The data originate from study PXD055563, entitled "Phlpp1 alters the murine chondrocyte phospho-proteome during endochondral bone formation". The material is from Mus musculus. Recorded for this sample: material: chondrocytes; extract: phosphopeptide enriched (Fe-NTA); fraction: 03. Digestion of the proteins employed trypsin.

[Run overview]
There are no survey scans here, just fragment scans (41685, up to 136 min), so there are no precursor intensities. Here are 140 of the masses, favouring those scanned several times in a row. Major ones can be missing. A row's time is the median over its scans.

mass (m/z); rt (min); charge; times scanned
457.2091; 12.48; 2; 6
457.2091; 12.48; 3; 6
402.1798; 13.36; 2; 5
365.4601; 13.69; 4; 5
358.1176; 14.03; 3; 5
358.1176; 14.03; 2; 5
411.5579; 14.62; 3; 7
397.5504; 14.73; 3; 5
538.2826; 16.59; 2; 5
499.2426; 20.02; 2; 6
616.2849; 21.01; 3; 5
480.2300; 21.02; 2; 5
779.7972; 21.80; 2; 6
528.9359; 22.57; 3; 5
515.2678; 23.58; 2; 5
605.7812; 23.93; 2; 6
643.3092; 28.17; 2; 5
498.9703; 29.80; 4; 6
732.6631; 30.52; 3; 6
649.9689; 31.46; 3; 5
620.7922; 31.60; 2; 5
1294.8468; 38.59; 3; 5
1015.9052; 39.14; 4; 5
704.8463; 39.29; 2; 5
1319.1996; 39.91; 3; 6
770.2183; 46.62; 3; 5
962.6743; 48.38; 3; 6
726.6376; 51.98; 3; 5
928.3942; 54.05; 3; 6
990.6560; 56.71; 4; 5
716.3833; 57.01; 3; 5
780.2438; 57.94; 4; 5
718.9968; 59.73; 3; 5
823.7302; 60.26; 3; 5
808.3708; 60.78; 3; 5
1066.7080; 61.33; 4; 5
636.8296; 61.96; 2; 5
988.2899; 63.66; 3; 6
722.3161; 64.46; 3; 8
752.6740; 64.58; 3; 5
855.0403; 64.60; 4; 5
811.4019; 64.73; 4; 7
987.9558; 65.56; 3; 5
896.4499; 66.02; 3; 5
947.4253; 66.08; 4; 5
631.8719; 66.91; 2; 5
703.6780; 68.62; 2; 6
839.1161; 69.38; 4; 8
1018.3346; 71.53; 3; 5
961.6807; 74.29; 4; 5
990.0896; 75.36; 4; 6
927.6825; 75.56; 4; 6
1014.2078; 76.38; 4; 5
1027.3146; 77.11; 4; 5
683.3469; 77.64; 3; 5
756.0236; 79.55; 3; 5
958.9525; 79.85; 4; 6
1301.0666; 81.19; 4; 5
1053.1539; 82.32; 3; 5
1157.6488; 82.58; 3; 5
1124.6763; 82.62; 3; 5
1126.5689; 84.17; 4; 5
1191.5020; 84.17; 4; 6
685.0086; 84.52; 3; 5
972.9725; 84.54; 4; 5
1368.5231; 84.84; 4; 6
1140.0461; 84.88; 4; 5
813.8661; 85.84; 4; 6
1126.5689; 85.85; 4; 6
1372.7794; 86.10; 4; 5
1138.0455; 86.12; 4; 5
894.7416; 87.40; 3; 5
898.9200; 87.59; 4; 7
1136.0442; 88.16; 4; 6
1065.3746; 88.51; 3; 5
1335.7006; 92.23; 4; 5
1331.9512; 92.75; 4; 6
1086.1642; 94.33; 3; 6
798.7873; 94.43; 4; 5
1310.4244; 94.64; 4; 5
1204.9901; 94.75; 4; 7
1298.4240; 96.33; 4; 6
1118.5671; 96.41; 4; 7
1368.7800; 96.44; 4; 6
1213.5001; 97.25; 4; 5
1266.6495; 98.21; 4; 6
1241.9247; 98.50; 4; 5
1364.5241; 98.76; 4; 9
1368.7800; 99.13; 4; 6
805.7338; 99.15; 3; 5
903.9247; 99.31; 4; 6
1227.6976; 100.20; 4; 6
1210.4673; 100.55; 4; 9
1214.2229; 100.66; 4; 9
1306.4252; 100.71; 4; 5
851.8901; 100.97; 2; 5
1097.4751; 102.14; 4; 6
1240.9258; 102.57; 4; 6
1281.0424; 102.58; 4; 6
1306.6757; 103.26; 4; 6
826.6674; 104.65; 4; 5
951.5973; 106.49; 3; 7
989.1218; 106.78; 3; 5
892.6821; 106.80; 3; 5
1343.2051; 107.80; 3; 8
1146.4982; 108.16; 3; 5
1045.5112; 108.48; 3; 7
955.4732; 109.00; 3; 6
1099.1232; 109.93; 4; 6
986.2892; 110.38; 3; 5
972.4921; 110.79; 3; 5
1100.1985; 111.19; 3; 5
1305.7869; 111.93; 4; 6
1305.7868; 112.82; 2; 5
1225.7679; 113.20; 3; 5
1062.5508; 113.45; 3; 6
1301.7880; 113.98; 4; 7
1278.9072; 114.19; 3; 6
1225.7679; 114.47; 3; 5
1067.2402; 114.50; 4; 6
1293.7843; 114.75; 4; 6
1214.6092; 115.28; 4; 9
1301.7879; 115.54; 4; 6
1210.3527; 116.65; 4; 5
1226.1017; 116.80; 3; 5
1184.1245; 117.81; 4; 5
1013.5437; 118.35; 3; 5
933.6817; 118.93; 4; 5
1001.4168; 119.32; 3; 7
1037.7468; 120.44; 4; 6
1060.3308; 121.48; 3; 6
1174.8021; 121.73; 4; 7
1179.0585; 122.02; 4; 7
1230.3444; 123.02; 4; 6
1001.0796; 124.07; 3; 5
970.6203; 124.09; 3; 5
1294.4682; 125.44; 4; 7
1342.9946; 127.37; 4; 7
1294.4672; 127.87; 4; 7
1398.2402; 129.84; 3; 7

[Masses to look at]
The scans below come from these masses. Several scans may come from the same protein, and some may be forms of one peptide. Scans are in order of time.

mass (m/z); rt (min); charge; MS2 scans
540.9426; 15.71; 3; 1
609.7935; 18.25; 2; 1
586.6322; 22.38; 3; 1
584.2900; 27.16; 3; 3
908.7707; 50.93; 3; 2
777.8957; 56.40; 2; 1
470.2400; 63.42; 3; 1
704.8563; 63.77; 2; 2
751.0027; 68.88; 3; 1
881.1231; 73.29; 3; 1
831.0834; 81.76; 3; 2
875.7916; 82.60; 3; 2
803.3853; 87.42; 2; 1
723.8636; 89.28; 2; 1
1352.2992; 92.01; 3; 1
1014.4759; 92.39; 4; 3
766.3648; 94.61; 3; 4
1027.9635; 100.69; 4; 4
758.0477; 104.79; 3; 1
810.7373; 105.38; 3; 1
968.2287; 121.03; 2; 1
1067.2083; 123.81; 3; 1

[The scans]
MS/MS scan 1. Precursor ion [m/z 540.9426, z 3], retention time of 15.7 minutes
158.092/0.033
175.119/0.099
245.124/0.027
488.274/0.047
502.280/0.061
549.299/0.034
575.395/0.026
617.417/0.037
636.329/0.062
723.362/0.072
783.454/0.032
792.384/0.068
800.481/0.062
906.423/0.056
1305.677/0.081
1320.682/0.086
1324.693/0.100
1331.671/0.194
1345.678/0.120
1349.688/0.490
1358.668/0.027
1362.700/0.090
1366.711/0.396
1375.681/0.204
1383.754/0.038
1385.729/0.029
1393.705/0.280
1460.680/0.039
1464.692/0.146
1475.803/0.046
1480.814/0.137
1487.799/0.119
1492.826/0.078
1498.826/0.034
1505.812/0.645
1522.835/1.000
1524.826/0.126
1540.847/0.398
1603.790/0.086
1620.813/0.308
Candidates, best first:
* [+304.2071]-RRNS[+79.9663]SSSLSSR (good, 90%)
From: Rho GTPase-activating protein 7 (Dlc1, Q9R0Z9)
Explained peaks: y1-NH3 at 158.092, y1 at 175.119, y2-NH3 at 245.124, y5 at 549.299, b2 at 617.417, y6 at 636.329, y7 at 723.362, y8-H3PO4 at 792.384, b4-H3PO4 at 800.481, y9-H3PO4 at 906.423, precursor at 1620.813

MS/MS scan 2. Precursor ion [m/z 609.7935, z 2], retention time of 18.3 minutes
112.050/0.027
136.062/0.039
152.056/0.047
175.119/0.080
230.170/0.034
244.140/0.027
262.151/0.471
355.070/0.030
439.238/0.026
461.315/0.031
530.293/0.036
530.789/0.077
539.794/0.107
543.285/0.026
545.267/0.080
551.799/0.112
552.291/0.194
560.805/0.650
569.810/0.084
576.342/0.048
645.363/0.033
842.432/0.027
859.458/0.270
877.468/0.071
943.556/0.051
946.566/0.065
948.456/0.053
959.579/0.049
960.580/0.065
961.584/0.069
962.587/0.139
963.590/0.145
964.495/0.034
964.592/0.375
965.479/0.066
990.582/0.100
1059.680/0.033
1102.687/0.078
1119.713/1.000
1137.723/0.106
Candidates, best first:
* [+304.2071]-RDS[+79.9663]VDSR (fair, 75%)
* [+304.2071]-RDSVDS[+79.9663]R (speculative, 20%)
The doubt is over which residue is modified.
From: Transcription elongation factor A protein 3 (Tcea3, P23881)
Explained peaks for the leading candidate: y1 at 175.119, y2-H2O at 244.140, y2 at 262.151, b1 at 461.315, y5-H3PO4 at 545.267, precursor-H3PO4++ at 560.805, b2 at 576.342, b3-H3PO4 at 645.363, b5-H3PO4 at 859.458

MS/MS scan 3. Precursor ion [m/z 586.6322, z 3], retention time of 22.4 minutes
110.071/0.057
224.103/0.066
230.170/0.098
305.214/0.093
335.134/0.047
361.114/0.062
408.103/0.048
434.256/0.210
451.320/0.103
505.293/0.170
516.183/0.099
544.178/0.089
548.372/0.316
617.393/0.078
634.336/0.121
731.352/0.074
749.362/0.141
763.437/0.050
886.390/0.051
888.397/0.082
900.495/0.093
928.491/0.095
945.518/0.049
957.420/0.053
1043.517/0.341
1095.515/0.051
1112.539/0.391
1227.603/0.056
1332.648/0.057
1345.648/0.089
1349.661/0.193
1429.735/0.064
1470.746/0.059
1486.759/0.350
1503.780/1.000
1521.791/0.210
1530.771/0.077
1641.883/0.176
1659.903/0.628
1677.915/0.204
Candidates, best first:
* [+304.2071]-RENSHDS[+79.9663]PK[+304.2071] (firm, 98%)
From: Rho GTPase-activating protein 7 (Dlc1, Q9R0Z9)
Explained peaks: imm(H) at 110.071, tag ion at 305.214, y1 at 451.320, y2 at 548.372, y3-H3PO4 at 617.393, a5 at 900.495, b5 at 928.491, b6 at 1043.517, b7-H3PO4 at 1112.539

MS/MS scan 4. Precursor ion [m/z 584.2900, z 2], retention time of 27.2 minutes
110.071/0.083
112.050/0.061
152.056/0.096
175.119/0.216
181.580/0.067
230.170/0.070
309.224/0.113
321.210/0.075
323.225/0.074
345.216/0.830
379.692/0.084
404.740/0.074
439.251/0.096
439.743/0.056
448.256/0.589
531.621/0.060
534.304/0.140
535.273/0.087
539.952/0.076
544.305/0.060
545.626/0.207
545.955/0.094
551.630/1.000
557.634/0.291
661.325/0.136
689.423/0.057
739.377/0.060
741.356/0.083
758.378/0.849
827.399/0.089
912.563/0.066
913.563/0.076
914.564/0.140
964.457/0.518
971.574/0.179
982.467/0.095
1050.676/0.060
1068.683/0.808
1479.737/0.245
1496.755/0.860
Candidates, best first:
* [+304.2071]-T[+79.9663]FSSVSR (speculative, 35%)
* [+304.2071]-TFS[+79.9663]SVSR (speculative, 15%)
* none of these (tentative, 50%)
The doubt is over which residue is modified.
From: Lipopolysaccharide-responsive and beige-like anchor protein (Lrba, Q9ESE1), if the peptide is right
Explained peaks for the leading candidate: y1 at 175.119, y4 at 448.256, y5 at 535.273

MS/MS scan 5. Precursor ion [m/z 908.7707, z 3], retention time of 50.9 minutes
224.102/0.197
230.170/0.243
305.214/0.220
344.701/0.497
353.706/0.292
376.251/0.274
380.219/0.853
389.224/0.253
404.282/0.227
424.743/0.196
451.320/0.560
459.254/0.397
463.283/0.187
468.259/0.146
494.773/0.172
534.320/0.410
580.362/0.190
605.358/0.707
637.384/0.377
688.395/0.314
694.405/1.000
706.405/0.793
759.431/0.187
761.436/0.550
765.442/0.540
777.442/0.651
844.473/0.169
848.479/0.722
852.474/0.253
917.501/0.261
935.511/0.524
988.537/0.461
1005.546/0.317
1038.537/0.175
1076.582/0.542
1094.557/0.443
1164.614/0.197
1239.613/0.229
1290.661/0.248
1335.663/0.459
Candidates, best first:
* [+304.2071]-ASAATAASAASGS[+79.9663]PGSGEGSAGGEK[+304.2071] (good, 90%)
* [+304.2071]-ASAATAASAAS[+79.9663]GSPGSGEGSAGGEK[+304.2071] (speculative, 5%)
The doubt is over which residue is modified.
From: Transcription intermediary factor 1-beta (Trim28, Q62318)
Explained peaks for the leading candidate: tag ion at 305.214, b1 at 376.251, y1 at 451.320, b2 at 463.283, b3 at 534.320, y2 at 580.362, b4 at 605.358, y3 at 637.384, b5-H2O at 688.395, y4 at 694.405, b5 at 706.405, b6-H2O at 759.431, y5 at 765.442, b6 at 777.442, b7 at 848.479, y6 at 852.474, b8-H2O at 917.501, b8 at 935.511, b9-H2O at 988.537, y8 at 1038.537, b11 at 1164.614, y11 at 1239.613, b13-H3PO4 at 1290.661

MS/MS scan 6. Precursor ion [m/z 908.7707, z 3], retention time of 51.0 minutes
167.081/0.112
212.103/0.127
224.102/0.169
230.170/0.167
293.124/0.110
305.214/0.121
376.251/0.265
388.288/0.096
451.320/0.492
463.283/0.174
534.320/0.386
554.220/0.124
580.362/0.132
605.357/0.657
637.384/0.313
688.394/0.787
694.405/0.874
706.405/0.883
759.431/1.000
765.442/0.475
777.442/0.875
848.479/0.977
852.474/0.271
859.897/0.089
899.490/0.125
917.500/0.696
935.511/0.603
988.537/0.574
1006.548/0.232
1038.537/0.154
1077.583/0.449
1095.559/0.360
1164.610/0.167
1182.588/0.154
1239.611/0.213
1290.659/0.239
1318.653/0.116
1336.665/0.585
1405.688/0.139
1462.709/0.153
Same precursor as scan 5 and at about the same time. The peaks in common include scan 5's y1, y2, y3, y4, y5, y6, y8 and y11.
Candidates, best first:
* [+304.2071]-ASAATAASAASGS[+79.9663]PGSGEGSAGGEK[+304.2071] (firm, 98%)
From: Transcription intermediary factor 1-beta (Trim28, Q62318)
Explained peaks: tag ion at 305.214, b1 at 376.251, y1 at 451.320, b2 at 463.283, b3 at 534.320, y2 at 580.362, b4 at 605.357, y3 at 637.384, b5-H2O at 688.394, y4 at 694.405, b5 at 706.405, b6-H2O at 759.431, y5 at 765.442, b6 at 777.442, b7 at 848.479, y6 at 852.474, b8-H2O at 917.500, b8 at 935.511, b9-H2O at 988.537, b9 at 1006.548, y8 at 1038.537, b10 at 1077.583, y9 at 1095.559, b11 at 1164.610, y10 at 1182.588, y11 at 1239.611, b13-H3PO4 at 1290.659, y12-H2O at 1318.653, y12 at 1336.665, y13-H3PO4 at 1405.688, y14-H3PO4 at 1462.709

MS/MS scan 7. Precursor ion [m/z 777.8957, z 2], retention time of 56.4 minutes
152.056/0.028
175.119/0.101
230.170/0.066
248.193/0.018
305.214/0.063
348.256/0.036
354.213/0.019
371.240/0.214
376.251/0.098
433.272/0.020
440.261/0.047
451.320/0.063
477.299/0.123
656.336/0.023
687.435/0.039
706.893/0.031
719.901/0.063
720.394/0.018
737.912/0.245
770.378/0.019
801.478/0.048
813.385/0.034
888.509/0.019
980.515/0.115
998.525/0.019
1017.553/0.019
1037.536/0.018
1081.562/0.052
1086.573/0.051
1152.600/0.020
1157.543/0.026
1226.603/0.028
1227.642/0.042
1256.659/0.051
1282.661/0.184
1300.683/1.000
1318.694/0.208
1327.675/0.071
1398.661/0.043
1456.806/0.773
Candidates, best first:
* [+304.2071]-ATPLNSES[+79.9663]PVR (firm, 99%)
From: C2 domain-containing protein 2 (C2cd2, E9Q3C1)
Explained peaks: y1 at 175.119, tag ion at 305.214, a1 at 348.256, y3-NH3 at 354.213, y3 at 371.240, b1 at 376.251, y4-H3PO4 at 440.261, b2 at 477.299, y6-H3PO4 at 656.336, b4 at 687.435, y7-H3PO4 at 770.378, b5 at 801.478, b6 at 888.509, y9-H3PO4 at 980.515, b7 at 1017.553, y10-H3PO4 at 1081.562, b8-H3PO4 at 1086.573

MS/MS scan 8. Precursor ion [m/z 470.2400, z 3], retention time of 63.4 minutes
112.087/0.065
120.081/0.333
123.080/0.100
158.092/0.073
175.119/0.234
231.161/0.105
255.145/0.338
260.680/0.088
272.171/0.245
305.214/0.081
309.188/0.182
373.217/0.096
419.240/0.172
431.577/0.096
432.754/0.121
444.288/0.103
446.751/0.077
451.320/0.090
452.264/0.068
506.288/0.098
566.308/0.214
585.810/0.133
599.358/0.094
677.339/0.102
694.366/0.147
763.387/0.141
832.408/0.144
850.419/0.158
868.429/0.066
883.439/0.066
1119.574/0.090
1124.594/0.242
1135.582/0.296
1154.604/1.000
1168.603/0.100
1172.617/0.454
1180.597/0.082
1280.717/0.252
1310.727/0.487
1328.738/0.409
Candidates, best first:
* [+304.2071]-RSS[+79.9663]QFFPR (good, 90%)
* [+304.2071]-RS[+79.9663]SQFFPR (speculative, 10%)
The doubt is over which residue is modified.
From: F-BAR and double SH3 domains protein 2 (Fchsd2, Q3USJ8)
Explained peaks for the leading candidate: imm(R-NH3) at 112.087, imm(F) at 120.081, y1-NH3 at 158.092, y1 at 175.119, b1++ at 231.161, y2-NH3 at 255.145, y2 at 272.171, tag ion at 305.214, b3-H3PO4++ at 309.188, b4-H3PO4++ at 373.217, y3 at 419.240, b5-H3PO4++ at 446.751, y4 at 566.308, y5-NH3 at 677.339, y5 at 694.366, y6-H3PO4 at 763.387, y7-H3PO4 at 850.419

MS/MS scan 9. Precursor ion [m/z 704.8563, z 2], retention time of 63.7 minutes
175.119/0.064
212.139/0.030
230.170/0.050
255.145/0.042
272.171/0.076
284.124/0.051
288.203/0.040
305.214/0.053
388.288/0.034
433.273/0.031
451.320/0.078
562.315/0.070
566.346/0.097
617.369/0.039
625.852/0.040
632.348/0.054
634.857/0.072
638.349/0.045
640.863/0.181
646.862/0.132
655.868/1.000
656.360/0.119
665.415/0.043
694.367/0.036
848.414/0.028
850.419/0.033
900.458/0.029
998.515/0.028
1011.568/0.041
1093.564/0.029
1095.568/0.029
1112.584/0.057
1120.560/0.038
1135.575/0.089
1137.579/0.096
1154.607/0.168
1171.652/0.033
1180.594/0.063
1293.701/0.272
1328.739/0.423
Same neutral mass as scan 8, in a different charge state and at about the same time. A modification may sit on another residue here, which would move the fragments between the two sites. Shared peaks include scan 8's y1, y2 and y5.
Candidates, best first:
* [+304.2071]-RS[+79.9663]SQFFPR (tentative, 50%)
* [+304.2071]-RSS[+79.9663]QFFPR (tentative, 45%)
The doubt is over which residue is modified.
From: F-BAR and double SH3 domains protein 2 (Fchsd2, Q3USJ8)
Explained peaks for the leading candidate: y1 at 175.119, y2-NH3 at 255.145, y2 at 272.171, tag ion at 305.214, b3-H3PO4 at 617.369, precursor-H3PO4++ at 655.868, y5 at 694.367, y7-H3PO4 at 850.419

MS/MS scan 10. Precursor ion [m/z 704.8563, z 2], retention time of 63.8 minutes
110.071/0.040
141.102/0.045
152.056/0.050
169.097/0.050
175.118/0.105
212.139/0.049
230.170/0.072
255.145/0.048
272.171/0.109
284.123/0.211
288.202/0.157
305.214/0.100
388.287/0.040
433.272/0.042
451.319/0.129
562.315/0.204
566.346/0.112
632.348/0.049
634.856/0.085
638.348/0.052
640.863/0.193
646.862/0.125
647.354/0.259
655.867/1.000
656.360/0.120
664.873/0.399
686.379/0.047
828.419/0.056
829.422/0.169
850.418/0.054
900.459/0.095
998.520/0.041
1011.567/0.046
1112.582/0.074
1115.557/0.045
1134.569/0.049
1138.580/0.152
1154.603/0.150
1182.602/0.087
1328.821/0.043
Candidates, best first:
* [+304.2071]-RS[+79.9663]SQFFPR (tentative, 55%)
* [+304.2071]-RSS[+79.9663]QFFPR (speculative, 35%)
The doubt is over which residue is modified.
From: F-BAR and double SH3 domains protein 2 (Fchsd2, Q3USJ8)
Explained peaks for the leading candidate: y1 at 175.118, y2-NH3 at 255.145, y2 at 272.171, tag ion at 305.214, precursor-H3PO4++ at 655.867, y7-H3PO4 at 850.418

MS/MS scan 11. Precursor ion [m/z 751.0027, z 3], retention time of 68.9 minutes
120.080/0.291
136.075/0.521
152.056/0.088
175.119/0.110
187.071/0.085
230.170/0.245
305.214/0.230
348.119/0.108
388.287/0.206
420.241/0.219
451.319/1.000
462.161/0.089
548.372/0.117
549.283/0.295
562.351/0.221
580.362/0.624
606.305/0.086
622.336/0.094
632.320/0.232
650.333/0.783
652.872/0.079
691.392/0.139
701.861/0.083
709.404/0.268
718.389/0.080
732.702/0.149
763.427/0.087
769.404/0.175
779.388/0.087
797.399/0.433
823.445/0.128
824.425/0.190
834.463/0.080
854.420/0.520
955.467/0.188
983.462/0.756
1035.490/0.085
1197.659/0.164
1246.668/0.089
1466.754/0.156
Candidates, best first:
* [+304.2071]-DETFGEYS[+79.9663]DNEEK[+304.2071] (good, 95%)
* [+304.2071]-DETFGEY[+79.9663]SDNEEK[+304.2071] (speculative, 5%)
The doubt is over which residue is modified.
From: Neural cell adhesion molecule L1 (L1cam, A2AFG8)
Explained peaks for the leading candidate: imm(F) at 120.080, imm(Y) at 136.075, int. GE at 187.071, tag ion at 305.214, b1 at 420.241, y1 at 451.319, b2 at 549.283, y2-H2O at 562.351, y2 at 580.362, a3 at 622.336, b3-H2O at 632.320, b3 at 650.333, y3-H2O at 691.392, y3 at 709.404, a4 at 769.404, b4-H2O at 779.388, b4 at 797.399, y4 at 823.445, b5 at 854.420, a6 at 955.467, b6 at 983.462

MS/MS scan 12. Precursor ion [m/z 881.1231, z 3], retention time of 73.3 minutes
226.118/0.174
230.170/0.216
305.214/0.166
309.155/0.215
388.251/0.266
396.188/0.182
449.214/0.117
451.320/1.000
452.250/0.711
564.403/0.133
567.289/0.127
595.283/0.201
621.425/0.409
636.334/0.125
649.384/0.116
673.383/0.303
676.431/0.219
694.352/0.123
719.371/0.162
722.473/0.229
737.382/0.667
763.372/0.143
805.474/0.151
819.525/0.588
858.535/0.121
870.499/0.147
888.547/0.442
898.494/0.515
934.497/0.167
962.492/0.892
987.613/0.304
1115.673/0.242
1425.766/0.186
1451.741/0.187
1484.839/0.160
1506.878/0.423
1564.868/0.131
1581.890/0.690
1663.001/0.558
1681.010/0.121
Candidates, best first:
* [+304.2071]-M[+15.9949]PSTPQPPNSAGAVS[+79.9663]PTGIK[+304.2071] (firm, 99%)
From: Transcription factor SOX-6 (Sox6, P40645)
Explained peaks: int. PQ at 226.118, tag ion at 305.214, int. PPN at 309.155, int. PPNS at 396.188, y1 at 451.320, b1 at 452.250, y2 at 564.403, y3 at 621.425, b3 at 636.334, b4-CH4SO at 673.383, b4-H2O at 719.371, y4 at 722.473, b4 at 737.382, y5 at 819.525, y6-H3PO4 at 888.547, b6-CH4SO at 898.494, a6 at 934.497, b6 at 962.492, y7-H3PO4 at 987.613, y9-H3PO4 at 1115.673, y13-H3PO4 at 1484.839, y14-H3PO4 at 1581.890

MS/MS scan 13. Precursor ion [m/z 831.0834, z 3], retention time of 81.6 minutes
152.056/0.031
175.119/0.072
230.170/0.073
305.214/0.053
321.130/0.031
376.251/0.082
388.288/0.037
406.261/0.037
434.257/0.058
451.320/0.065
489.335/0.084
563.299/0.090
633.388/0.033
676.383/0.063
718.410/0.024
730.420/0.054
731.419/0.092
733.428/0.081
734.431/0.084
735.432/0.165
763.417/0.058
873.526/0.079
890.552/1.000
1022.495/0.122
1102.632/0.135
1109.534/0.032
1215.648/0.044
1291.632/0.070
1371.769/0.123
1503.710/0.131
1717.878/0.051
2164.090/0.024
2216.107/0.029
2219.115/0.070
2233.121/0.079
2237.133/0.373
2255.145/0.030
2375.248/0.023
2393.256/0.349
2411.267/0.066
Candidates, best first:
* [+304.2071]-EELSSGDSLS[+79.9663]PDPWK[+304.2071]R (firm, 98%)
From: Afadin (Afdn, Q9QZQ1)
Explained peaks: y1 at 175.119, tag ion at 305.214, a1 at 406.261, b1 at 434.257, b2 at 563.299, b3 at 676.383, b4 at 763.417, y4-NH3 at 873.526, y4 at 890.552, b7 at 1022.495, y6 at 1102.632, b8 at 1109.534, b10-H3PO4 at 1291.632, y9-H3PO4 at 1371.769, b12-H3PO4 at 1503.710, y13-H3PO4 at 1717.878

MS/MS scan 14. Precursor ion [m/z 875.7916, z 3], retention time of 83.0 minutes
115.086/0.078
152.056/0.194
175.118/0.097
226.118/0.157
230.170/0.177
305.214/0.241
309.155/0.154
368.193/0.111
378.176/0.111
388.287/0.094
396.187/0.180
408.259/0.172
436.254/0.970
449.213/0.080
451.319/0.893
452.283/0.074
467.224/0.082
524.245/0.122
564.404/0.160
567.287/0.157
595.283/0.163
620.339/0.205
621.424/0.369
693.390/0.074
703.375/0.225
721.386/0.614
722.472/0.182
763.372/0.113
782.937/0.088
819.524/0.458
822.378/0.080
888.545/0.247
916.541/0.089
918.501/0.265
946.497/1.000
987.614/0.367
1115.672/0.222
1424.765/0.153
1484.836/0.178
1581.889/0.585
Relative to scan 12, the neutral mass is about 15.99 Da lighter. The peaks in common include scan 12's y1, y2, y3, y4 and y5. Moved by the same mass: scan 12's b1 to 436.254, b3 to 620.339, b4 to 721.386, b6 to 946.497.
Candidates, best first:
* [+304.2071]-MPSTPQPPNSAGAVS[+79.9663]PTGIK[+304.2071] (firm, 99%)
From: Transcription factor SOX-6 (Sox6, P40645)
Explained peaks: int. PQ at 226.118, tag ion at 305.214, int. PPN at 309.155, int. PPNS at 396.187, a1 at 408.259, b1 at 436.254, y1 at 451.319, int. PPNSA at 467.224, int. PPNSAG at 524.245, y2 at 564.404, b3 at 620.339, y3 at 621.424, a4 at 693.390, b4-H2O at 703.375, b4 at 721.386, y4 at 722.472, y5 at 819.524, y6-H3PO4 at 888.545, a6 at 918.501, b6 at 946.497, y7-H3PO4 at 987.614, y9-H3PO4 at 1115.672, y13-H3PO4 at 1484.836, y14-H3PO4 at 1581.889

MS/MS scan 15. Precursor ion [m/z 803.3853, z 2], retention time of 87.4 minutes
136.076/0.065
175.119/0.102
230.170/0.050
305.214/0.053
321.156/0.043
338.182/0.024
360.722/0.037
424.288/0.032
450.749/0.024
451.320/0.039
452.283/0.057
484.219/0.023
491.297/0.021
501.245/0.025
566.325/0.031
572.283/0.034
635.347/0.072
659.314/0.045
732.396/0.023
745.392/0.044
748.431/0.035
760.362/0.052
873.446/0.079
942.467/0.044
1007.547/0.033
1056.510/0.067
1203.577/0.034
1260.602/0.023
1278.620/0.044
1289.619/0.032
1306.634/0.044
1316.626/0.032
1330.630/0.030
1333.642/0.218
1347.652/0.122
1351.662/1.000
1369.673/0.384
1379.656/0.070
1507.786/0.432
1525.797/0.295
Candidates, best first:
* [+304.2071]-FNS[+79.9663]ITSAYYR (firm, 99%)
From: Ras-related protein Rab-12 (Rab12, P35283)
Explained peaks: imm(Y) at 136.076, y1 at 175.119, tag ion at 305.214, y2-NH3 at 321.156, y2 at 338.182, a1 at 424.288, b1 at 452.283, y3-NH3 at 484.219, y3 at 501.245, b2 at 566.325, y4 at 572.283, b3-H3PO4 at 635.347, y5 at 659.314, b4-H3PO4 at 748.431, y6 at 760.362, y7 at 873.446, y8-H3PO4 at 942.467, b7-H3PO4 at 1007.547, y9-H3PO4 at 1056.510

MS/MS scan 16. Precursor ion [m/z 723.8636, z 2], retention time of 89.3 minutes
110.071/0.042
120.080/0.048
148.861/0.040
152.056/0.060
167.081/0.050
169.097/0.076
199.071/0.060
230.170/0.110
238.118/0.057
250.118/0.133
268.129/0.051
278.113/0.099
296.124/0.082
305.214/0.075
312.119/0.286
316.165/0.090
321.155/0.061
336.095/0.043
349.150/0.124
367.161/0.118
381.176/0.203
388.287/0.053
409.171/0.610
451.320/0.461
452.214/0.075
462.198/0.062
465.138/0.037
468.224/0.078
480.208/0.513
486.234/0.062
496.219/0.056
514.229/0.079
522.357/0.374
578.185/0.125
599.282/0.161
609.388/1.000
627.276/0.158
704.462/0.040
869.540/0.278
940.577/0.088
Candidates, best first:
* [+42.0106]-AES[+79.9663]PAFLSAK[+304.2071] (firm, 99%)
From: Damage-control phosphatase ARMT1 (Armt1, A6H630)
Explained peaks: imm(F) at 120.080, int. PA at 169.097, tag ion at 305.214, b3-H3PO4 at 312.119, int. PAF at 316.165, int. S[+79.9663]PA at 336.095, b4-H3PO4 at 409.171, y1 at 451.320, int. ES[+79.9663]PA at 465.138, b5-H3PO4 at 480.208, y2 at 522.357, b5 at 578.185, y3 at 609.388, b6-H3PO4 at 627.276, y4-H2O at 704.462, y5 at 869.540, y6 at 940.577

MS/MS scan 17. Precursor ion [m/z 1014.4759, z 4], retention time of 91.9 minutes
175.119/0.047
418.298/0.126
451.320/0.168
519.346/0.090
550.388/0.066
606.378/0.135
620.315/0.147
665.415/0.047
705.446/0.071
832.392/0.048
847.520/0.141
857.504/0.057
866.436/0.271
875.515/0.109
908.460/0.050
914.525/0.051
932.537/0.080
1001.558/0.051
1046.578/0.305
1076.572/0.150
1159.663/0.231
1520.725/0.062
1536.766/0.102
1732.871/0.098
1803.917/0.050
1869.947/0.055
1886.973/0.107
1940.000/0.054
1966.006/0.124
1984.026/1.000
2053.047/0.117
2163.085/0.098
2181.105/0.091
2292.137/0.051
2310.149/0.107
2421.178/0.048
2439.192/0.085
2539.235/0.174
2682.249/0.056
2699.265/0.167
Candidates, best first:
* [+304.2071]-ITSVS[+79.9663]TGNLC[+57.0215]TEEQS[+79.9663]PPPRPEAYPIPTQTYTR (fair, 65%)
* [+304.2071]-ITSVST[+79.9663]GNLC[+57.0215]TEEQS[+79.9663]PPPRPEAYPIPTQTYTR (speculative, 30%)
The doubt is over which residue is modified.
From: Afadin (Afdn, Q9QZQ1)
Explained peaks for the leading candidate: y1 at 175.119, b1 at 418.298, b2 at 519.346, b3 at 606.378, b4 at 705.446, y7 at 866.436, b6-H3PO4 at 875.515, b7-H3PO4 at 932.537, b8-H3PO4 at 1046.578, y9 at 1076.572, b9-H3PO4 at 1159.663, y13 at 1536.766, y16-NH3 at 1869.947, y16 at 1886.973, y17-H2O at 1966.006, y17 at 1984.026, y18-H3PO4 at 2053.047, y19-H3PO4 at 2181.105, y20-H3PO4 at 2310.149, y21-H3PO4 at 2439.192

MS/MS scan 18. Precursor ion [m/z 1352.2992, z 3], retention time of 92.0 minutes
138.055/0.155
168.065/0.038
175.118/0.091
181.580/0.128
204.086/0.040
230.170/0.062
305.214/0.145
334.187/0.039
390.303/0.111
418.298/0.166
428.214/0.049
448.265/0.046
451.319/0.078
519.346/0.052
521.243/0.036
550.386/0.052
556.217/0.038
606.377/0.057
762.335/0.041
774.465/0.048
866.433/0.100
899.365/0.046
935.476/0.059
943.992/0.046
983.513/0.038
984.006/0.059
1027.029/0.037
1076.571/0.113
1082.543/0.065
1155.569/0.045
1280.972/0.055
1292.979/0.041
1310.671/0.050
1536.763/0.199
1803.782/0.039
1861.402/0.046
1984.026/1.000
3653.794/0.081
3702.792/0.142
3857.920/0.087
Candidates, best first:
* [+304.2071]-ITSVS[+79.9663]TGNLC[+57.0215]TEEQS[+79.9663]PPPRPEAYPIPTQTYTR (fair, 70%)
* [+304.2071]-ITSVST[+79.9663]GNLC[+57.0215]TEEQS[+79.9663]PPPRPEAYPIPTQTYTR (speculative, 10%)
* [+304.2071]-ITSVSTGNLC[+57.0215]T[+79.9663]EEQS[+79.9663]PPPRPEAYPIPTQTYTR (speculative, 5%)
* none of these (speculative, 15%)
The doubt is over which residue is modified.
From: Afadin (Afdn, Q9QZQ1)
Explained peaks for the leading candidate: y1 at 175.118, tag ion at 305.214, a1 at 390.303, b1 at 418.298, int. PTQT at 428.214, int. PPPR at 448.265, b2 at 519.346, b3 at 606.377, b5-H3PO4 at 774.465, y7 at 866.433, y16-NH3++ at 935.476, y16++ at 943.992, y17-H2O++ at 983.513, y17-NH3++ at 984.006, y18-H3PO4++ at 1027.029, y9 at 1076.571, y20-H3PO4++ at 1155.569, y11 at 1310.671, y13 at 1536.763, y17 at 1984.026

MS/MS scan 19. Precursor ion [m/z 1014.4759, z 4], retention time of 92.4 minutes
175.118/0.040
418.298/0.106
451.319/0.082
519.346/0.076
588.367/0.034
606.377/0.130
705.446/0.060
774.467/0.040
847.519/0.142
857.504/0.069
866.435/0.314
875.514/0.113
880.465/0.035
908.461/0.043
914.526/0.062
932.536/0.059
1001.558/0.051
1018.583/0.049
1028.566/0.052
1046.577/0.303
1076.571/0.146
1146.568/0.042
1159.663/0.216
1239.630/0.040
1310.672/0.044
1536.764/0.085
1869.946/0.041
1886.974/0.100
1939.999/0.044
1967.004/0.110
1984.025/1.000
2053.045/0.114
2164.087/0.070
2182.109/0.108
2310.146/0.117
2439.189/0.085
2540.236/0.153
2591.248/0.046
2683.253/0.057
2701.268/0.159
Candidates, best first:
* [+304.2071]-ITSVS[+79.9663]TGNLC[+57.0215]TEEQS[+79.9663]PPPRPEAYPIPTQTYTR (fair, 80%)
* [+304.2071]-ITSVST[+79.9663]GNLC[+57.0215]TEEQS[+79.9663]PPPRPEAYPIPTQTYTR (speculative, 15%)
The doubt is over which residue is modified.
From: Afadin (Afdn, Q9QZQ1)
Explained peaks for the leading candidate: y1 at 175.118, b1 at 418.298, b2 at 519.346, b3-H2O at 588.367, b3 at 606.377, b4 at 705.446, b5-H3PO4 at 774.467, y7 at 866.435, b6-H3PO4 at 875.514, b7-H3PO4 at 932.536, b8-H3PO4 at 1046.577, y9 at 1076.571, b9-H3PO4 at 1159.663, y10 at 1239.630, y11 at 1310.672, y13 at 1536.764, y16-NH3 at 1869.946, y16 at 1886.974, y17-NH3 at 1967.004, y17 at 1984.025, y18-H3PO4 at 2053.045, y20-H3PO4 at 2310.146, y21-H3PO4 at 2439.189, y22-H3PO4 at 2540.236

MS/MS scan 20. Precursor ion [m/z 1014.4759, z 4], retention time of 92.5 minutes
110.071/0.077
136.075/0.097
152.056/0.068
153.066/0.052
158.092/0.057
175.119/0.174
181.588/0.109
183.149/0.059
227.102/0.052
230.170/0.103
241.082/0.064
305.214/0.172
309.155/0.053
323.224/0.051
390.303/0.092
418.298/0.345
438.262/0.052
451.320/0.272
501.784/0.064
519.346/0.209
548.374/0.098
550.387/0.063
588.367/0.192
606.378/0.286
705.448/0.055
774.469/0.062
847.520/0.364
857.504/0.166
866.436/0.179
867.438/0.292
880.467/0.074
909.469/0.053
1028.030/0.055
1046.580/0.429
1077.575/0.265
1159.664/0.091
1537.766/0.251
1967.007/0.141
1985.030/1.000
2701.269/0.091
Candidates, best first:
* [+304.2071]-ITSVS[+79.9663]TGNLC[+57.0215]TEEQS[+79.9663]PPPRPEAYPIPTQTYTR (tentative, 60%)
* [+304.2071]-ITSVS[+79.9663]TGNLC[+57.0215]T[+79.9663]EEQSPPPRPEAYPIPTQTYTR (speculative, 10%)
* [+304.2071]-ITSVST[+79.9663]GNLC[+57.0215]TEEQS[+79.9663]PPPRPEAYPIPTQTYTR (speculative, 10%)
* [+304.2071]-ITSVS[+79.9663]TGNLC[+57.0215]TEEQSPPPRPEAY[+79.9663]PIPTQTYTR (speculative, 5%)
* none of these (speculative, 15%)
The doubt is over which residue is modified.
From: Afadin (Afdn, Q9QZQ1)
Explained peaks for the leading candidate: imm(Y) at 136.075, y1-NH3 at 158.092, y1 at 175.119, tag ion at 305.214, a1 at 390.303, b1 at 418.298, b2 at 519.346, b3-H2O at 588.367, b3 at 606.378, b4 at 705.448, b5-H3PO4 at 774.469, y7 at 866.436, b8-H3PO4 at 1046.580, b9-H3PO4 at 1159.664, y17-NH3 at 1967.007

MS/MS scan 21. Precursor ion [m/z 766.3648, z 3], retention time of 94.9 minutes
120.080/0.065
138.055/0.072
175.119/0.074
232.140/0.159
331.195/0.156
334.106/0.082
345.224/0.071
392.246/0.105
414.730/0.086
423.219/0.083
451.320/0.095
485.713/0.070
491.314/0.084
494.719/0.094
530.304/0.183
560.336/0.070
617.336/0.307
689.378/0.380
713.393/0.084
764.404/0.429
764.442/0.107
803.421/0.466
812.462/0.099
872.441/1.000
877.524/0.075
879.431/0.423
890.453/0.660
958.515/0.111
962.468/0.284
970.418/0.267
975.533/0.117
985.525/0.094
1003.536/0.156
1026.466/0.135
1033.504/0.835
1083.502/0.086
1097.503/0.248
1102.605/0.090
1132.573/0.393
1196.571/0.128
Candidates, best first:
* [+304.2071]-SVS[+79.9663]ENSLVAM[+15.9949]DFSGQIGR (firm, 99%)
From: Growth factor receptor-bound protein 10 (Grb10, Q60760)
Explained peaks: imm(F) at 120.080, y1 at 175.119, y2 at 232.140, int. AM[+15.9949]D at 334.106, y3 at 345.224, b1 at 392.246, b2 at 491.314, y5 at 530.304, b3-H3PO4 at 560.336, y6 at 617.336, b4-H3PO4 at 689.378, y7 at 764.404, b5-H3PO4 at 803.421, y8 at 879.431, b6-H3PO4 at 890.453, y9-CH4SO at 962.468, b6-H2O at 970.418, b7-H3PO4 at 1003.536, y9 at 1026.466, y10-CH4SO at 1033.504, b7-H2O at 1083.502, y10 at 1097.503, b8-H3PO4 at 1102.605, y11-CH4SO at 1132.573, y11 at 1196.571

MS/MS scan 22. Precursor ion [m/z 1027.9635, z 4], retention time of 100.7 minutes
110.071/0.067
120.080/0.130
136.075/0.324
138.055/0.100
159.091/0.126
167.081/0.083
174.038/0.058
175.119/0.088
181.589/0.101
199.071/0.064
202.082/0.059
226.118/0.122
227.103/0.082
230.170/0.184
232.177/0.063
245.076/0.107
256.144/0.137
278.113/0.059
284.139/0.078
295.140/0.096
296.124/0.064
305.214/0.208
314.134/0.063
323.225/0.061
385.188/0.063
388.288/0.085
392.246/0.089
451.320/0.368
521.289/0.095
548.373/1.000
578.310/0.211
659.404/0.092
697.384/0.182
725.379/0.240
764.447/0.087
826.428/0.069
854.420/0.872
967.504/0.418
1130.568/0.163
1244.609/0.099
Candidates, best first:
* [+304.2071]-SEGFELYNNS[+79.9663]AQN[+0.9840]GSPESPQM[+15.9949]PWTEYSEPK[+304.2071] (tentative, 60%)
* [+304.2071]-SEGFELYNN[+0.9840]S[+79.9663]AQNGSPESPQM[+15.9949]PWTEYSEPK[+304.2071] (speculative, 10%)
* none of these (speculative, 30%)
From: Afadin (Afdn, Q9QZQ1), if the peptide is right
Explained peaks for the leading candidate: imm(F) at 120.080, imm(Y) at 136.075, imm(W) at 159.091, int. PQ at 226.118, int. PE at 227.103, int. PW-CO at 256.144, int. YN at 278.113, int. PW at 284.139, int. SPE-H2O at 296.124, tag ion at 305.214, int. SPE at 314.134, int. PWT at 385.188, b1 at 392.246, y1 at 451.320, b2 at 521.289, y2 at 548.373, b3 at 578.310, y3-H2O at 659.404, a4 at 697.384, b4 at 725.379, y4 at 764.447, a5 at 826.428, b5 at 854.420, b6 at 967.504, b7 at 1130.568, b8 at 1244.609

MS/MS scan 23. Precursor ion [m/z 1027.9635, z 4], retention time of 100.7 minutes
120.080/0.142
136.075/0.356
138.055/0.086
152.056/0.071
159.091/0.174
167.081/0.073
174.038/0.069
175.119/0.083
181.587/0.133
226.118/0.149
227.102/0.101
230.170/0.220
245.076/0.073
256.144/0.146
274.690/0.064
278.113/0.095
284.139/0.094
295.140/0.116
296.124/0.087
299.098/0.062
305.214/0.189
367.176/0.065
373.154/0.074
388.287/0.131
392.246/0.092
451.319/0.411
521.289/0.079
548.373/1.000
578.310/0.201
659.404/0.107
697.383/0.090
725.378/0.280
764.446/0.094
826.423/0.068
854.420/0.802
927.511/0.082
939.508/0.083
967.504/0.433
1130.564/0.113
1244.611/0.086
Candidates, best first:
* [+304.2071]-SEGFELYNNS[+79.9663]AQN[+0.9840]GSPESPQM[+15.9949]PWTEYSEPK[+304.2071] (tentative, 60%)
* [+304.2071]-SEGFELYNN[+0.9840]S[+79.9663]AQNGSPESPQM[+15.9949]PWTEYSEPK[+304.2071] (speculative, 10%)
* none of these (speculative, 30%)
From: Afadin (Afdn, Q9QZQ1), if the peptide is right
Explained peaks for the leading candidate: imm(F) at 120.080, imm(Y) at 136.075, imm(W) at 159.091, int. PQ at 226.118, int. PE at 227.102, int. PW-CO at 256.144, y2++ at 274.690, int. YN at 278.113, int. PW at 284.139, tag ion at 305.214, int. PQM[+15.9949] at 373.154, b1 at 392.246, y1 at 451.319, b2 at 521.289, y2 at 548.373, b3 at 578.310, y3-H2O at 659.404, a4 at 697.383, b4 at 725.378, y4 at 764.446, a5 at 826.423, b5 at 854.420, y5 at 927.511, a6 at 939.508, b6 at 967.504, b7 at 1130.564, b8 at 1244.611

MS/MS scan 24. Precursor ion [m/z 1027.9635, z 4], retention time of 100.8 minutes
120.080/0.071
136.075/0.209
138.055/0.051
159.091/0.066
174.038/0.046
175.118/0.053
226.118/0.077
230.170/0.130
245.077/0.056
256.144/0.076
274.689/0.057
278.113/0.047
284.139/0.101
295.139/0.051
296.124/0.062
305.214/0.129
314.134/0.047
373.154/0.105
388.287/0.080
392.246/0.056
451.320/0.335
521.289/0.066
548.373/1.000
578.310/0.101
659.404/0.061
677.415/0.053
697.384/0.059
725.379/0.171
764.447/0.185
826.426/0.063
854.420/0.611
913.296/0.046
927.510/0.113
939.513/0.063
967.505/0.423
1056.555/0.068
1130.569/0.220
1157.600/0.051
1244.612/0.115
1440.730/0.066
Candidates, best first:
* [+304.2071]-SEGFELYNNSAQN[+0.9840]GS[+79.9663]PESPQM[+15.9949]PWTEYSEPK[+304.2071] (fair, 70%)
* [+304.2071]-SEGFELYNN[+0.9840]SAQNGS[+79.9663]PESPQM[+15.9949]PWTEYSEPK[+304.2071] (speculative, 10%)
* none of these (speculative, 20%)
From: Afadin (Afdn, Q9QZQ1), if the peptide is right
Explained peaks for the leading candidate: imm(F) at 120.080, imm(Y) at 136.075, imm(W) at 159.091, int. PQ at 226.118, int. PW-CO at 256.144, y2++ at 274.689, int. YN at 278.113, int. PW at 284.139, int. PES-H2O at 296.124, tag ion at 305.214, int. PES at 314.134, int. PQM[+15.9949] at 373.154, b1 at 392.246, y1 at 451.320, b2 at 521.289, y2 at 548.373, b3 at 578.310, y3-H2O at 659.404, y3 at 677.415, a4 at 697.384, b4 at 725.379, y4 at 764.447, a5 at 826.426, b5 at 854.420, y5 at 927.510, a6 at 939.513, b6 at 967.505, y6 at 1056.555, b7 at 1130.569, y7 at 1157.600, b8 at 1244.612, y9 at 1440.730

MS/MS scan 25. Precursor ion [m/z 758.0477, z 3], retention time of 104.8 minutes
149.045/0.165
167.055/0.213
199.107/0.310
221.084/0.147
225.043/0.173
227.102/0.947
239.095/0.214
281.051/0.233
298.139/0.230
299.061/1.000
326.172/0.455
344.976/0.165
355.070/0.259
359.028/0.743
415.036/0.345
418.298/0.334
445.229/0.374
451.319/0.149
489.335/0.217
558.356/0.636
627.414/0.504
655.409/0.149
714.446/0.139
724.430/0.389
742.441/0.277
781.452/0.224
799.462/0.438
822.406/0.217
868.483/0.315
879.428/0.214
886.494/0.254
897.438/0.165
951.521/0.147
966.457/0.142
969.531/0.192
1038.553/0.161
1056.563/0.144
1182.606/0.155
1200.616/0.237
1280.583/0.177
Candidates, best first:
* [+304.2071]-LAS[+79.9663]PSGSTSSGLEVVAPEVT (good, 90%)
From: Transcription intermediary factor 1-beta (Trim28, Q62318)
Explained peaks: int. APE at 298.139, int. PEV at 326.172, b1 at 418.298, y4 at 445.229, b2 at 489.335, b3-H3PO4 at 558.356, b4-H3PO4 at 655.409, b5-H3PO4 at 742.441, b6-H3PO4 at 799.462, b5-H2O at 822.406, b6-H2O at 879.428, b7-H3PO4 at 886.494, b6 at 897.438, b7-H2O at 966.457

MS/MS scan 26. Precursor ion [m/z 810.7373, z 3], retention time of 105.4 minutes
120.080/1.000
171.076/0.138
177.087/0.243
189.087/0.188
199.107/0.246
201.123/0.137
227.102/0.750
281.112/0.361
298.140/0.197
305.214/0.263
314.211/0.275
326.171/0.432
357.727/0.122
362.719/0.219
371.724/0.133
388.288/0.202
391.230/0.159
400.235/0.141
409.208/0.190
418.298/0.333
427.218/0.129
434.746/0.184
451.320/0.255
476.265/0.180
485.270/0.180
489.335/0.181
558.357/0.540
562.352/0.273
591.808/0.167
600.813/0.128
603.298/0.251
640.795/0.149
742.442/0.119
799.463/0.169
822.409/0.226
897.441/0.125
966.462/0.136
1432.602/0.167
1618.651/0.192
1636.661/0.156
Compared with scan 25, the neutral mass is about 158.07 Da heavier. Shared peaks include that scan's b1, b2 and b6. Shifted by that mass: scan 25's y4 to 603.298 (y6 here).
Candidates, best first:
* [+304.2071]-LAS[+79.9663]PSGSTSSGLEVVAPEVTSA (good, 90%)
From: Transcription intermediary factor 1-beta (Trim28, Q62318)
Explained peaks: y2 at 177.087, int. APE at 298.140, tag ion at 305.214, int. PEV at 326.171, b1 at 418.298, int. PEVT at 427.218, b2 at 489.335, b3-H3PO4 at 558.357, y6 at 603.298, b5-H3PO4 at 742.442, b6-H3PO4 at 799.463, b5-H2O at 822.409, b6 at 897.441, b7-H2O at 966.462

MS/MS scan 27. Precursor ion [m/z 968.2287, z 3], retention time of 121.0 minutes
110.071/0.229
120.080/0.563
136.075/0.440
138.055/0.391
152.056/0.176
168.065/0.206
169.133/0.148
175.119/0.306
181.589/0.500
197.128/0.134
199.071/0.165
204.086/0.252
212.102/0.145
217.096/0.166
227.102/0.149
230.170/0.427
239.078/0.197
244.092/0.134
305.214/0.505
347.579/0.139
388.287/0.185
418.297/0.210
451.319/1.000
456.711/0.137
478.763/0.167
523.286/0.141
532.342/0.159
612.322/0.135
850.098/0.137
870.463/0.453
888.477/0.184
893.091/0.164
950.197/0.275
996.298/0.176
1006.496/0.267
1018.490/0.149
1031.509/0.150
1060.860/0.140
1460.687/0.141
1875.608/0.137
Candidates, best first: unknown

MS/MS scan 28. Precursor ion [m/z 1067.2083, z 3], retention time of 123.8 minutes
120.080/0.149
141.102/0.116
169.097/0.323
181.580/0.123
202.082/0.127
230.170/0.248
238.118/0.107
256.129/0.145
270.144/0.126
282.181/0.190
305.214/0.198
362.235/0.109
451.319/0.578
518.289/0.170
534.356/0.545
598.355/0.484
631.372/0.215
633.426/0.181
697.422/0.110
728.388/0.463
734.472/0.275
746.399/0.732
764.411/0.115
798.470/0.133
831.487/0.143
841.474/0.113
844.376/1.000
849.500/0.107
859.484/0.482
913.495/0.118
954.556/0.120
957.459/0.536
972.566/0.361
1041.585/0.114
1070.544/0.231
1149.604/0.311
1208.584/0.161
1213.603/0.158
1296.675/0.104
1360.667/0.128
Candidates, best first:
* [+304.2071]-GSS[+79.9663]LDILSSLNSPALFGDQDTVM[+15.9949]K[+304.2071] (tentative, 60%)
* [+304.2071]-GS[+79.9663]SLDILSSLNSPALFGDQDTVM[+15.9949]K[+304.2071] (tentative, 40%)
The doubt is over which residue is modified.
From: Transcription factor SOX-6 (Sox6, P40645)
Explained peaks for the leading candidate: imm(F) at 120.080, int. PA-CO at 141.102, int. PA at 169.097, int. NS at 202.082, int. SPA-H2O at 238.118, int. SPA at 256.129, int. PAL at 282.181, tag ion at 305.214, b1 at 362.235, y1 at 451.319, b3-H3PO4 at 518.289, y2-CH4SO at 534.356, y2 at 598.355, b4-H3PO4 at 631.372, y3-CH4SO at 633.426, y3 at 697.422, y4-CH4SO at 734.472, b5-H3PO4 at 746.399, y4 at 798.470, b5 at 844.376, y5-CH4SO at 849.500, b6-H3PO4 at 859.484, y5 at 913.495, b6 at 957.459, b7-H3PO4 at 972.566, b7 at 1070.544, y8-CH4SO at 1149.604, y8 at 1213.603, y9-CH4SO at 1296.675, y9 at 1360.667

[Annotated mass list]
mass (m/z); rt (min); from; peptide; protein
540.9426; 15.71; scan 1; [+304.2071]-RRNS[+79.9663]SSSLSSR; Dlc1
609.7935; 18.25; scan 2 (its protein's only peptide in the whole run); [+304.2071]-RDS[+79.9663]VDSR (site uncertain); Tcea3 (rests on one peptide)
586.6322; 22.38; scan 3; [+304.2071]-RENSHDS[+79.9663]PK[+304.2071]; Dlc1
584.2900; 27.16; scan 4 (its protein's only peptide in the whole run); [+304.2071]-T[+79.9663]FSSVSR (only a guess); Lrba, if the peptide is right (rests on one peptide)
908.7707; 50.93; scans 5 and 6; [+304.2071]-ASAATAASAASGS[+79.9663]PGSGEGSAGGEK[+304.2071]; Trim28
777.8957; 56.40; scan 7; [+304.2071]-ATPLNSES[+79.9663]PVR; C2cd2
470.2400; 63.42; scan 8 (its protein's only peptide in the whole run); [+304.2071]-RSS[+79.9663]QFFPR (site uncertain); Fchsd2 (rests on one peptide)
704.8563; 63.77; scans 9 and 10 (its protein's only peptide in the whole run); [+304.2071]-RS[+79.9663]SQFFPR (site uncertain); Fchsd2 (rests on one peptide)
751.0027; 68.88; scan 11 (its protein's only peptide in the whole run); [+304.2071]-DETFGEYS[+79.9663]DNEEK[+304.2071] (site uncertain); L1cam (rests on one peptide)
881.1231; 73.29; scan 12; [+304.2071]-M[+15.9949]PSTPQPPNSAGAVS[+79.9663]PTGIK[+304.2071]; Sox6
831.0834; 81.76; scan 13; [+304.2071]-EELSSGDSLS[+79.9663]PDPWK[+304.2071]R; Afdn
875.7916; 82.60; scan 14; [+304.2071]-MPSTPQPPNSAGAVS[+79.9663]PTGIK[+304.2071]; Sox6
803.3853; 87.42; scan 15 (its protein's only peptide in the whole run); [+304.2071]-FNS[+79.9663]ITSAYYR; Rab12 (rests on one peptide)
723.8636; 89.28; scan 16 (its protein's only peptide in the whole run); [+42.0106]-AES[+79.9663]PAFLSAK[+304.2071]; Armt1 (rests on one peptide)
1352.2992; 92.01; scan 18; [+304.2071]-ITSVS[+79.9663]TGNLC[+57.0215]TEEQS[+79.9663]PPPRPEAYPIPTQTYTR (site uncertain); Afdn
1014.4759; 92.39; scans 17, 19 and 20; [+304.2071]-ITSVS[+79.9663]TGNLC[+57.0215]TEEQS[+79.9663]PPPRPEAYPIPTQTYTR (site uncertain); Afdn
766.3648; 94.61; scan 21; [+304.2071]-SVS[+79.9663]ENSLVAM[+15.9949]DFSGQIGR; Grb10
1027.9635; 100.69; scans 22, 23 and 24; [+304.2071]-SEGFELYNNSAQN[+0.9840]GS[+79.9663]PESPQM[+15.9949]PWTEYSEPK[+304.2071] (uncertain); Afdn, if the peptide is right
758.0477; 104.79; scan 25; [+304.2071]-LAS[+79.9663]PSGSTSSGLEVVAPEVT; Trim28
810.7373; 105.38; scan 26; [+304.2071]-LAS[+79.9663]PSGSTSSGLEVVAPEVTSA; Trim28
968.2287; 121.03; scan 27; unknown; -
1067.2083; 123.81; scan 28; [+304.2071]-GSS[+79.9663]LDILSSLNSPALFGDQDTVM[+15.9949]K[+304.2071] (site uncertain); Sox6

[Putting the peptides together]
- Scans 1 and 3: 2 peptides of Rho GTPase-activating protein 7 (Dlc1, Q9R0Z9). These scans cover residues 417-425 and 429-439 of its 1092 residues.
- Scans 5, 6, 25 and 26: 3 peptides of Transcription intermediary factor 1-beta (Trim28, Q62318). These scans cover residues 11-35 and 592-613 of its 834 residues.
- Scans 12, 14 and 28: 2 peptides of Transcription factor SOX-6 (Sox6, P40645). These scans cover residues 385-404 and 475-498 of its 827 residues.
- Scans 13, 17, 18, 19 and 20: 2 peptides of Afadin (Afdn, Q9QZQ1). These scans cover residues 1197-1228 and 1501-1516 of its 1820 residues. Scans 22, 23 and 24 may belong here too.